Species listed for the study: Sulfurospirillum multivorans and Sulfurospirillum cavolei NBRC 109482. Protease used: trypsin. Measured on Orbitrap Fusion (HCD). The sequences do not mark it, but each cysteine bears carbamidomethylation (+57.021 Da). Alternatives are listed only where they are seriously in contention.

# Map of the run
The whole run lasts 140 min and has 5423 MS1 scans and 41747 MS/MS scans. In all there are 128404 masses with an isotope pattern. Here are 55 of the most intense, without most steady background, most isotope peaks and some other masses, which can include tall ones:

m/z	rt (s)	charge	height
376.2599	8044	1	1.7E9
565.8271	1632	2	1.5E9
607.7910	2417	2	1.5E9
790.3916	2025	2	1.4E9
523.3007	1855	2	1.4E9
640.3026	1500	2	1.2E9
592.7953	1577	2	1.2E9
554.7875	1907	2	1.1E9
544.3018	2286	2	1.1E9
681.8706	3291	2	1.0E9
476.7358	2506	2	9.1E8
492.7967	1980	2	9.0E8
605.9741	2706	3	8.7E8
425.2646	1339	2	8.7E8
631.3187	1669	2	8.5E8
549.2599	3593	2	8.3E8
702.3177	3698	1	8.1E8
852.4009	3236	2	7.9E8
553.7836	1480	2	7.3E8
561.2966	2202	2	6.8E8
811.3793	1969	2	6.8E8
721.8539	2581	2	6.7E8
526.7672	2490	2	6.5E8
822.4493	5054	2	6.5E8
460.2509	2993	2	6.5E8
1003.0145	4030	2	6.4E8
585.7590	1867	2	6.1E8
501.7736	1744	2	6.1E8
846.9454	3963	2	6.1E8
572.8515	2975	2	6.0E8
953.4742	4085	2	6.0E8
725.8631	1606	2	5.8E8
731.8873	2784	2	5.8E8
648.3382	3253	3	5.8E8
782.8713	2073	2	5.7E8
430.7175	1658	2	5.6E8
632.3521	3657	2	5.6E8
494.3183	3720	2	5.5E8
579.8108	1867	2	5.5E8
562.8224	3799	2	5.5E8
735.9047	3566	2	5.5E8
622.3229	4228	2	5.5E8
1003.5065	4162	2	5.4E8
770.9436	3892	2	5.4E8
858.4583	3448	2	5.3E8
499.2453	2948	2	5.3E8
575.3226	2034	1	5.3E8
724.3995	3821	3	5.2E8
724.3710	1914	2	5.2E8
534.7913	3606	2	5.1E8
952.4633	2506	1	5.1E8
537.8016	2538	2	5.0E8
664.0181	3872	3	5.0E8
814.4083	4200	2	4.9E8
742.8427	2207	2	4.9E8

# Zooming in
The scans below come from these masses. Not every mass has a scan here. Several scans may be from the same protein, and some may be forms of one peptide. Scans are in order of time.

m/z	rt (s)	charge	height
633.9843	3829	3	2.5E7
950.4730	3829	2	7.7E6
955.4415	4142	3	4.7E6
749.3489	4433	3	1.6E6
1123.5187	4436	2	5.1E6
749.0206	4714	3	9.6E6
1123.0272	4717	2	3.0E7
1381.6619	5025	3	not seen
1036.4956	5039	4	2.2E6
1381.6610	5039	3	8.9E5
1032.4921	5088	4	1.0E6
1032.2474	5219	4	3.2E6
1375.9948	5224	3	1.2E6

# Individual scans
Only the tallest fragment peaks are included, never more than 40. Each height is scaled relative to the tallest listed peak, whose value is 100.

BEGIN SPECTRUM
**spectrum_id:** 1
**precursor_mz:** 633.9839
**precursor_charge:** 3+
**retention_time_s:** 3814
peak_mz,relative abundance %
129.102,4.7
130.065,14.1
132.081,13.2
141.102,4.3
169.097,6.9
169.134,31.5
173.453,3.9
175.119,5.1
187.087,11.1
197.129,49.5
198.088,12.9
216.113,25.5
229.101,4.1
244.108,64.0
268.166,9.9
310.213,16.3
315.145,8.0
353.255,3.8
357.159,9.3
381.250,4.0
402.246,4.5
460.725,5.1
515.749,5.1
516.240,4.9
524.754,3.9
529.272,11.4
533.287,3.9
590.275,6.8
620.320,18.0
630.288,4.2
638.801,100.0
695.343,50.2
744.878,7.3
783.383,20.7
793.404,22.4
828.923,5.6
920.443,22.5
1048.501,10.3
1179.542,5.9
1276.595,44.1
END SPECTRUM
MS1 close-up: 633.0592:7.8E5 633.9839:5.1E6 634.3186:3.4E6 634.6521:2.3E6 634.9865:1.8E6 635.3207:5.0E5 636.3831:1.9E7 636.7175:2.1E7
Annotation:
y1 175.119
y4 402.246
y5 533.287
y6 620.320
y7 783.383
y8 920.443
y8²⁺ 460.725
y9 1048.501
y9²⁺ 524.754
y10 1179.542
y10²⁺ 590.275
y11 1276.595
y11²⁺ 638.801
y12²⁺ 695.343
y13²⁺ 744.878
y14²⁺ 793.404
y14³⁺ 529.272
y15²⁺ 828.923
b2 244.108
b3 315.145
y9-H2O²⁺ 515.749
y9-NH3²⁺ 516.240
y11-NH3²⁺ 630.288
a2 216.113
int(AP-CO) 141.102
int(AP) 169.097
int(PV-CO) 169.134
int(PV) 197.129
int(PM) 229.101
int(APV) 268.166
int(PVL) 310.213
int(PMQ) 357.159
int(APVL) 381.250
Possible identities: {"GWAPVLPMQHYSMGGIR": 0.99}
From: Fumarate reductase flavoprotein subunit (frdA, A0AA86AJI6)

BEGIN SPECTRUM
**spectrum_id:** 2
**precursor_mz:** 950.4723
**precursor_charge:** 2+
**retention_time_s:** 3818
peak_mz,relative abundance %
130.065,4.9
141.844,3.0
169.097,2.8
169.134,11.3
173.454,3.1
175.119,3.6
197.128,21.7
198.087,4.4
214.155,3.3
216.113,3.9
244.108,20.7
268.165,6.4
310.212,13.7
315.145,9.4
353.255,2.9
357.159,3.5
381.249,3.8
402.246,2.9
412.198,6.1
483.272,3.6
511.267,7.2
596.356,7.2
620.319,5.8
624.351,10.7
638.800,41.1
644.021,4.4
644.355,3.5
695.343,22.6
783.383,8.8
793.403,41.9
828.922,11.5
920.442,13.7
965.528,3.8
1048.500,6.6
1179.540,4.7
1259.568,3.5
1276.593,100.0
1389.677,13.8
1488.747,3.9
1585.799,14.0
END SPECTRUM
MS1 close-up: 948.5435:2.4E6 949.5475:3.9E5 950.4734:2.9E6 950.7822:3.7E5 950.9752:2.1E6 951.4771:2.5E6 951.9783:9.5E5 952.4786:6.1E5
Same neutral mass as scan 1, in a different charge state and at about the same time. Recurring here: scan 1's y8, y9, y10, y11, y11²⁺, y12²⁺, y14²⁺ and y15²⁺.
Annotation:
y1 175.119
y4 402.246
y6 620.319
y7 783.383
y8 920.442
y9 1048.500
y10 1179.540
y11 1276.593
y11²⁺ 638.800
y12 1389.677
y12²⁺ 695.343
y13 1488.747
y14 1585.799
y14²⁺ 793.403
y15²⁺ 828.922
b2 244.108
b3 315.145
b4 412.198
b5 511.267
b6 624.351
y11-NH3 1259.568
a2 216.113
a5 483.272
a6 596.356
int(AP) 169.097
int(PV-CO) 169.134
int(PV) 197.128
int(APV) 268.165
int(PVL) 310.212
int(PMQ) 357.159
int(APVL) 381.249
Possible identities: {"GWAPVLPMQHYSMGGIR": 0.99}
From: Fumarate reductase flavoprotein subunit (frdA, A0AA86AJI6)

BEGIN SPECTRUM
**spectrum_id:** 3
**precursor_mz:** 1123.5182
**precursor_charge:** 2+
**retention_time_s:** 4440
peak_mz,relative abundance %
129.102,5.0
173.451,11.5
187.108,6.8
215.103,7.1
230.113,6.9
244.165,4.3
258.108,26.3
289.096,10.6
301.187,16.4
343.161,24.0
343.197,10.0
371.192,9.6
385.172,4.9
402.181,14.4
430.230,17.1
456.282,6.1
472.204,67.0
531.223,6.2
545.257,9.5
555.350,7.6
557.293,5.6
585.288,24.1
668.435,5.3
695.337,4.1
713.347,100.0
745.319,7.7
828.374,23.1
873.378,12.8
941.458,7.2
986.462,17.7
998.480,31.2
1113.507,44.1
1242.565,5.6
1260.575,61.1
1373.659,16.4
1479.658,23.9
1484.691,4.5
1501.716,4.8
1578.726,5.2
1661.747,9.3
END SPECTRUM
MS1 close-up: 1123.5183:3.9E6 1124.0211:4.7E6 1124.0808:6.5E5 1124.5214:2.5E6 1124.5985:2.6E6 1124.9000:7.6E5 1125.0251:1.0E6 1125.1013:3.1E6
Annotation:
y2 244.165
y3 301.187
y4 430.230
y5 545.257
y7 713.347
y8 828.374
y9 941.458
y10 998.480
y11 1113.507
y12 1260.575
y13 1373.659
y14 1501.716
y15 1661.747
b2 215.103
b3 343.161
b4 472.204
b5 585.288
b6 745.319
b7 873.378
b8 986.462
y1-H2O 129.102
y7-H2O 695.337
y12-H2O 1242.565
y14-NH3 1484.691
a2 187.108
a5 557.293
int(QE-CO) 230.113
int(QE) 258.108
int(CQ) 289.096
int(QEI) 371.192
int(ICQ) 402.181
int(QEIC) 531.223
Possible identities: {"DVQEICQIFN(deam)GIDPADEGPK": 0.99}
From: Fumarate reductase flavoprotein subunit (frdA, A0AA86AJI6)

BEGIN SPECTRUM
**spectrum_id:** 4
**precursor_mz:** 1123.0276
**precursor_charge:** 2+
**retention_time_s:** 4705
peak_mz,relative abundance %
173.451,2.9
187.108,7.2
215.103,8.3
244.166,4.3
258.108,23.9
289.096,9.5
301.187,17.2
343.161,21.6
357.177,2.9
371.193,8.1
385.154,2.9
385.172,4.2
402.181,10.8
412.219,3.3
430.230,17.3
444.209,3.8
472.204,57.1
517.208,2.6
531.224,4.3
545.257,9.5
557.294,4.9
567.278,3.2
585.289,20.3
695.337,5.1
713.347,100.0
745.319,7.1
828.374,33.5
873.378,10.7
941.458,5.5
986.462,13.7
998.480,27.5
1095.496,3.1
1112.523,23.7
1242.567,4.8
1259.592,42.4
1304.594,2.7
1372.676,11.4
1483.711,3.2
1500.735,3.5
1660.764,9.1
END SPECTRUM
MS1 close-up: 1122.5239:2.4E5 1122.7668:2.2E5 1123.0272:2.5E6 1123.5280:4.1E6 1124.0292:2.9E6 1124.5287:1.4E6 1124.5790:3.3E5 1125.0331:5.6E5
Relative to scan 3, this peptide measures about 0.98 Da lighter. Recurring here: that scan's y2, y3, y4, y5, y7, y8, y9 and y10. Shifted by that mass: scan 3's y11 to 1112.523, y12 to 1259.592, y13 to 1372.676, y14 to 1500.735, y15 to 1660.764.
Annotation:
y2 244.166
y3 301.187
y4 430.230
y5 545.257
y7 713.347
y8 828.374
y9 941.458
y10 998.480
y11 1112.523
y12 1259.592
y13 1372.676
y14 1500.735
y15 1660.764
b2 215.103
b3 343.161
b4 472.204
b5 585.289
b6 745.319
b7 873.378
b8 986.462
b11 1304.594
y4-H2O 412.219
y7-H2O 695.337
y11-NH3 1095.496
y12-NH3 1242.567
y14-NH3 1483.711
b5-H2O 567.278
a2 187.108
a4 444.209
a5 557.294
int(QE) 258.108
int(CQ) 289.096
int(VQE) 357.177
int(QEI) 371.193
int(ICQ) 402.181
int(QEIC) 531.224
Possible identities: {"DVQEICQIFNGIDPADEGPK": 0.99}
From: Fumarate reductase flavoprotein subunit (frdA, A0AA86AJI6)

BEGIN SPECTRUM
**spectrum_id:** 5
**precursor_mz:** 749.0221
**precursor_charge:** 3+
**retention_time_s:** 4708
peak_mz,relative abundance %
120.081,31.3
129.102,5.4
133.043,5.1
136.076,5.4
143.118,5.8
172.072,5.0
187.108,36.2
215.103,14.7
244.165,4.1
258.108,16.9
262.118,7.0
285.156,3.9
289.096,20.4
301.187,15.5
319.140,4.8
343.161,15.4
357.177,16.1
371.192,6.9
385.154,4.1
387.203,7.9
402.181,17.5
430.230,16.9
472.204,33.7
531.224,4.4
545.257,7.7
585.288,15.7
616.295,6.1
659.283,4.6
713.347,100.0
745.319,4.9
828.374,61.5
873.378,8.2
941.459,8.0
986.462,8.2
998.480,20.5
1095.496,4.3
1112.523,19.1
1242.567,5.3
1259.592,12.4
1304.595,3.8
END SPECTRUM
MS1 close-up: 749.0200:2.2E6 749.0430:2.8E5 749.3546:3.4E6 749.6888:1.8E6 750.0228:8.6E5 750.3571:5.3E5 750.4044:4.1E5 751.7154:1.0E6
Same neutral mass as scan 4, in a different charge state and at about the same time. Shared peaks include that scan's y4, y5, y7, y8, y9, y10, y11 and y12.
Annotation:
y2 244.165
y3 301.187
y4 430.230
y5 545.257
y6 616.295
y7 713.347
y7²⁺ 357.177
y8 828.374
y9 941.459
y10 998.480
y11 1112.523
y12 1259.592
b2 215.103
b3 343.161
b4 472.204
b5 585.288
b6 745.319
b7 873.378
b8 986.462
b11 1304.595
y1-H2O 129.102
y11-NH3 1095.496
y12-NH3 1242.567
a2 187.108
int(NG) 172.072
int(QE) 258.108
int(FN) 262.118
int(NGI) 285.156
int(CQ) 289.096
int(FNG) 319.140
int(QEI) 371.192
int(ICQ) 402.181
int(QEIC) 531.224
imm. F 120.081
imm. C(cam) 133.043
Possible identities: {"DVQEICQIFNGIDPADEGPK": 0.99}
From: Fumarate reductase flavoprotein subunit (frdA, A0AA86AJI6)

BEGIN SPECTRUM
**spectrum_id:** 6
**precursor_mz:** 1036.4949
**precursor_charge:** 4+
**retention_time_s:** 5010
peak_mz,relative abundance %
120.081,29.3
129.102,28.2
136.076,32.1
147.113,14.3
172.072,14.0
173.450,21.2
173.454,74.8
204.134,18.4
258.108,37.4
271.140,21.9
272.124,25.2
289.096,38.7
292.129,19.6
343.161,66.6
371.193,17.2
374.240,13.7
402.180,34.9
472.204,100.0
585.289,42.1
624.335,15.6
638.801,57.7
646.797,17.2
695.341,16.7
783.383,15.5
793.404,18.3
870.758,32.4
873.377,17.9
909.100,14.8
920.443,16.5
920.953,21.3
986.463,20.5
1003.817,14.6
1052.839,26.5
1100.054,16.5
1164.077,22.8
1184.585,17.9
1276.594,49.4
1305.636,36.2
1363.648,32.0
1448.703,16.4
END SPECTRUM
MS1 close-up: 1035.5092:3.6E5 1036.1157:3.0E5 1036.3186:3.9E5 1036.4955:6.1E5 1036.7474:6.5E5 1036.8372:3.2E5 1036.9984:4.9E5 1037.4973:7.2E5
Annotation:
y7 783.383
y8 920.443
y11 1276.594
y11²⁺ 638.801
y12²⁺ 695.341
y14²⁺ 793.404
y21²⁺ 1164.077
y24²⁺ 1305.636
y24³⁺ 870.758
y25³⁺ 909.100
y28³⁺ 1003.817
y29³⁺ 1052.839
b3 343.161
b4 472.204
b5 585.289
b7 873.377
b8 986.463
y16-H2O²⁺ 920.953
int(NG) 172.072
int(QE) 258.108
int(CQ) 289.096
int(QEI) 371.193
int(ICQ) 402.180
imm. F 120.081
imm. Y 136.076
Possible identities: {"DVQEICQIFNGIDPADEGPKGW(ox)APVLPMQHYSMGGIR as its M+1 isotope": 0.80, "DVQEICQIFNGIDPADEGP(ox)KGWAPVLPMQHYSMGGIR as its M+1 isotope": 0.10}
Positional isomers that this scan does not fully resolve.
From: Fumarate reductase flavoprotein subunit (frdA, A0AA86AJI6)

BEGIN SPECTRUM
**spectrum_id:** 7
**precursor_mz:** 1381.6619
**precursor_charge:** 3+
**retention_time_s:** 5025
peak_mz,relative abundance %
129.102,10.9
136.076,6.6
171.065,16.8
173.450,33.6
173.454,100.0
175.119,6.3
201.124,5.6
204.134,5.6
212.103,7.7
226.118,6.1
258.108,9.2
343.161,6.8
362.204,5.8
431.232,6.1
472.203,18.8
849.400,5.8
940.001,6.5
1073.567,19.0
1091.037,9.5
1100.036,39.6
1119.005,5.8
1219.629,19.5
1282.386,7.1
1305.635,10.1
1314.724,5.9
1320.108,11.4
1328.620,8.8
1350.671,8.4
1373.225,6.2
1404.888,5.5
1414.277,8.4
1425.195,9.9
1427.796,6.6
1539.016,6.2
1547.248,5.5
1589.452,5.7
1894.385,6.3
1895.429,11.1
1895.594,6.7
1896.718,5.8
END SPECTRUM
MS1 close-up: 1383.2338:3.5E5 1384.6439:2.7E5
Annotation:
y1 175.119
y24²⁺ 1305.635
b3 343.161
b4 472.203
y20-NH3²⁺ 1091.037
imm. Y 136.076
Possible identities: {"DVQEICQIFNGIDPADEGPKGWAPVLPM(ox)QHYSMGGIR as its M+1 isotope": 0.30, "DVQEICQIFNGIDPADEGPKGWAPVLPMQHYSM(ox)GGIR as its M+1 isotope": 0.15, "DVQEICQIFNGIDPADEGPKGW(ox)APVLPMQHYSMGGIR as its M+1 isotope": 0.05}
Positional isomers that this scan does not fully resolve.
From: Fumarate reductase flavoprotein subunit (frdA, A0AA86AJI6), if the peptide is right

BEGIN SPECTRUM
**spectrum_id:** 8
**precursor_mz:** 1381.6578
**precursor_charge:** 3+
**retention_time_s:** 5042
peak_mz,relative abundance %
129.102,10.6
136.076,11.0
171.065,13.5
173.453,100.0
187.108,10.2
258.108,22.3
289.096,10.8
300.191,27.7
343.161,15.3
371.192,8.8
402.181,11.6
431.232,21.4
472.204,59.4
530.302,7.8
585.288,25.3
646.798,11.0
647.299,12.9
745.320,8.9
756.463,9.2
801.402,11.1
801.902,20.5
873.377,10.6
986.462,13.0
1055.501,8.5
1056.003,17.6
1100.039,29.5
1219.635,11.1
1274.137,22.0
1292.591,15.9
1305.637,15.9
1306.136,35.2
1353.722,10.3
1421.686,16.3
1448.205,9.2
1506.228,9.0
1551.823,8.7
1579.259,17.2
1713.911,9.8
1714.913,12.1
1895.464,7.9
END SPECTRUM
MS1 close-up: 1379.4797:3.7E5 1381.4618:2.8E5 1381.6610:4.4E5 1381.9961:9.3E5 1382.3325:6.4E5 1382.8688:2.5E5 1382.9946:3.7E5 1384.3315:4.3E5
Against scan 3, this peptide measures about 1896.93 Da heavier. Shared peaks include scan 3's b3, b4, b5, b6, b7 and b8.
Annotation:
y11 1292.591
y11²⁺ 646.798
y14²⁺ 801.402
y24²⁺ 1305.637
y27²⁺ 1448.205
y29²⁺ 1579.259
b3 343.161
b4 472.204
b5 585.288
b6 745.320
b7 873.377
b8 986.462
a2 187.108
int(QEI) 371.192
int(ICQ) 402.181
imm. Y 136.076
y11²⁺+i 647.299
y14²⁺+i 801.902
y24²⁺+i 1306.136
Possible identities: {"DVQEICQIFN(deam)GIDPADEGPKGWAPVLPMQHYSM(ox)GGIR": 0.55, "DVQEICQIFNGIDPADEGPKGWAPVLPM(ox)QHYSMGGIR as its M+1 isotope": 0.15, "DVQEICQIFNGIDPADEGPKGWAPVLPMQHYSM(ox)GGIR as its M+1 isotope": 0.15}
From: Fumarate reductase flavoprotein subunit (frdA, A0AA86AJI6)

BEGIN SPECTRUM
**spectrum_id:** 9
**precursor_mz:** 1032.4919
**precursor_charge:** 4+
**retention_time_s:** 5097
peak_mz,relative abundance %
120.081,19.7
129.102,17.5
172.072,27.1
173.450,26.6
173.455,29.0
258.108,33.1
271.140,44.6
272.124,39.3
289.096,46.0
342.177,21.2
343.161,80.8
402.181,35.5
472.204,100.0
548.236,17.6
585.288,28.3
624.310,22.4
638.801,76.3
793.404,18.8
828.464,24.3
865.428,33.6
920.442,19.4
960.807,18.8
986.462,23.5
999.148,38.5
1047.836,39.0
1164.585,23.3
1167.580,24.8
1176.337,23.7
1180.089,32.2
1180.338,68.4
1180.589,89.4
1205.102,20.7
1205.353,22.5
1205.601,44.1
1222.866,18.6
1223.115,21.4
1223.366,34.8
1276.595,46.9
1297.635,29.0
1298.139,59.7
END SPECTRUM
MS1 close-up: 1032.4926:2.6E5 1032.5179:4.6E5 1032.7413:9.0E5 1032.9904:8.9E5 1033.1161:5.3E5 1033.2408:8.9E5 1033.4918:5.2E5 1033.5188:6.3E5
Relative to scan 3, the neutral mass is about 1880.92 Da heavier. Recurring here: that scan's b3, b4, b5 and b8.
Annotation:
y8 920.442
y11 1276.595
y11²⁺ 638.801
y14²⁺ 793.404
y24²⁺ 1297.635
y24³⁺ 865.428
y29³⁺ 1047.836
b3 343.161
b4 472.204
b5 585.288
b8 986.462
int(ICQ) 402.181
imm. F 120.081
y24²⁺+i 1298.139
Possible identities: {"DVQEICQIFN(deam)GIDPADEGPKGWAPVLPMQHYSMGGIR": 0.60}
From: Fumarate reductase flavoprotein subunit (frdA, A0AA86AJI6), if the peptide is right

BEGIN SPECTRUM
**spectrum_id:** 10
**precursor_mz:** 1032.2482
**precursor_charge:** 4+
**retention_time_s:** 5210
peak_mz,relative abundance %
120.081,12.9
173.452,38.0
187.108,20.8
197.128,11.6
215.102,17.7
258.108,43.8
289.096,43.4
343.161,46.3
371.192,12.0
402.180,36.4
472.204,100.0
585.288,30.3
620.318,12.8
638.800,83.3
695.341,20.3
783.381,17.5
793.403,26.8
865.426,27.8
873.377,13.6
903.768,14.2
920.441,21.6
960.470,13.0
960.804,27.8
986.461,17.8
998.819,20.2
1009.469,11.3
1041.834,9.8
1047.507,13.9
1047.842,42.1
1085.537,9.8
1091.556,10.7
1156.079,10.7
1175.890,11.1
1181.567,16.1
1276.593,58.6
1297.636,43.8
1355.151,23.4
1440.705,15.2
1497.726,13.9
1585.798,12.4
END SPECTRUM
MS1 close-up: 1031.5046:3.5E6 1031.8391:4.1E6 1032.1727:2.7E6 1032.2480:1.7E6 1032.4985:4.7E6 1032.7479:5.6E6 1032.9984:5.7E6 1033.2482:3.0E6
Compared with scan 5, this peptide measures about 1880.92 Da heavier. Recurring here: scan 5's b2, b3, b4, b5, b7 and b8. Shifted by that mass, divided by the ion's charge: that scan's y7²⁺ to 1297.636 (y24²⁺ here).
Annotation:
y6 620.318
y7 783.381
y8 920.441
y11 1276.593
y11²⁺ 638.800
y12²⁺ 695.341
y14 1585.798
y14²⁺ 793.403
y20²⁺ 1091.556
y21²⁺ 1156.079
y24²⁺ 1297.636
y24³⁺ 865.426
y25²⁺ 1355.151
y25³⁺ 903.768
y27³⁺ 960.470
y29³⁺ 1047.507
b2 215.102
b3 343.161
b4 472.204
b5 585.288
b7 873.377
b8 986.461
a2 187.108
int(PV) 197.128
int(QE) 258.108
int(CQ) 289.096
int(QEI) 371.192
int(ICQ) 402.180
imm. F 120.081
y27³⁺+i 960.804
y29³⁺+i 1047.842
Possible identities: {"DVQEICQIFNGIDPADEGPKGWAPVLPMQHYSMGGIR": 0.90}
From: Fumarate reductase flavoprotein subunit (frdA, A0AA86AJI6)

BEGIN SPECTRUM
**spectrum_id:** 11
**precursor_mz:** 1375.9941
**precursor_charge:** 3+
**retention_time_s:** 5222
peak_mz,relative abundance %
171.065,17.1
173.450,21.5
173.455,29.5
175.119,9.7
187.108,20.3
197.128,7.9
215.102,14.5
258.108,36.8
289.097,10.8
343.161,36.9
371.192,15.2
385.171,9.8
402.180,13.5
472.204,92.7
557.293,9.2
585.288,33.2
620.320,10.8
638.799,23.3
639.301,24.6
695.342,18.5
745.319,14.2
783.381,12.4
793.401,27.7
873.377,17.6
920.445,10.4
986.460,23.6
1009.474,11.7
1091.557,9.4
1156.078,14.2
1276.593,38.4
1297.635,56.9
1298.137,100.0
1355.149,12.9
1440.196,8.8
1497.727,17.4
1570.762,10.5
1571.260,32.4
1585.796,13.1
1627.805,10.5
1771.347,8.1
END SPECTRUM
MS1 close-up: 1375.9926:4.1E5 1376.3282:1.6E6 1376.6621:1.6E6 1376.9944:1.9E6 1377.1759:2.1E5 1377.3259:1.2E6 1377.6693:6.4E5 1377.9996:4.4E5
The same neutral mass as scan 10, in a different charge state and at about the same time. Shared peaks include scan 10's y11²⁺, y12²⁺, y14, y14²⁺, y20²⁺, y21²⁺, y24²⁺ and y25²⁺.
Annotation:
y1 175.119
y6 620.320
y7 783.381
y8 920.445
y11 1276.593
y11²⁺ 638.799
y12²⁺ 695.342
y14 1585.796
y14²⁺ 793.401
y20²⁺ 1091.557
y21²⁺ 1156.078
y24²⁺ 1297.635
y25²⁺ 1355.149
y27²⁺ 1440.196
y29²⁺ 1570.762
y32²⁺ 1771.347
b2 215.102
b3 343.161
b4 472.204
b5 585.288
b6 745.319
b7 873.377
b8 986.460
a2 187.108
a5 557.293
int(PV) 197.128
int(QE) 258.108
int(CQ) 289.097
int(QEI) 371.192
int(ICQ) 402.180
y11²⁺+i 639.301
y24²⁺+i 1298.137
y29²⁺+i 1571.260
Possible identities: {"DVQEICQIFNGIDPADEGPKGWAPVLPMQHYSMGGIR": 0.99}
From: Fumarate reductase flavoprotein subunit (frdA, A0AA86AJI6)

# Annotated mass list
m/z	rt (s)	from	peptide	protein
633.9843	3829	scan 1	GWAPVLPMQHYSMGGIR	frdA
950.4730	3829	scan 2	GWAPVLPMQHYSMGGIR	frdA
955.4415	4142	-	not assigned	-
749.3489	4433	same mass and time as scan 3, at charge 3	DVQEICQIFN(deam)GIDPADEGPK	frdA
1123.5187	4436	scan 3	DVQEICQIFN(deam)GIDPADEGPK	frdA
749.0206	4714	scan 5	DVQEICQIFNGIDPADEGPK	frdA
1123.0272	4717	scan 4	DVQEICQIFNGIDPADEGPK	frdA
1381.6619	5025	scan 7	DVQEICQIFNGIDPADEGPKGWAPVLPM(ox)QHYSMGGIR as its M+1 isotope (only a guess)	frdA, if the peptide is right
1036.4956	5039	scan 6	DVQEICQIFNGIDPADEGPKGW(ox)APVLPMQHYSMGGIR as its M+1 isotope (site uncertain)	frdA
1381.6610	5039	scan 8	DVQEICQIFN(deam)GIDPADEGPKGWAPVLPMQHYSM(ox)GGIR (modification uncertain)	frdA
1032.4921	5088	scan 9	DVQEICQIFN(deam)GIDPADEGPKGWAPVLPMQHYSMGGIR (uncertain)	frdA, if the peptide is right
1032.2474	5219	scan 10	DVQEICQIFNGIDPADEGPKGWAPVLPMQHYSMGGIR	frdA
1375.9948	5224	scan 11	DVQEICQIFNGIDPADEGPKGWAPVLPMQHYSMGGIR	frdA

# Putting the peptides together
- Scans 1, 2, 3, 4, 5, 6, 8, 10 and 11: 3 peptides of Fumarate reductase flavoprotein subunit (frdA, A0AA86AJI6). These scans cover residues 344-380 of its 661 residues. Scans 7 and 9 may belong here too.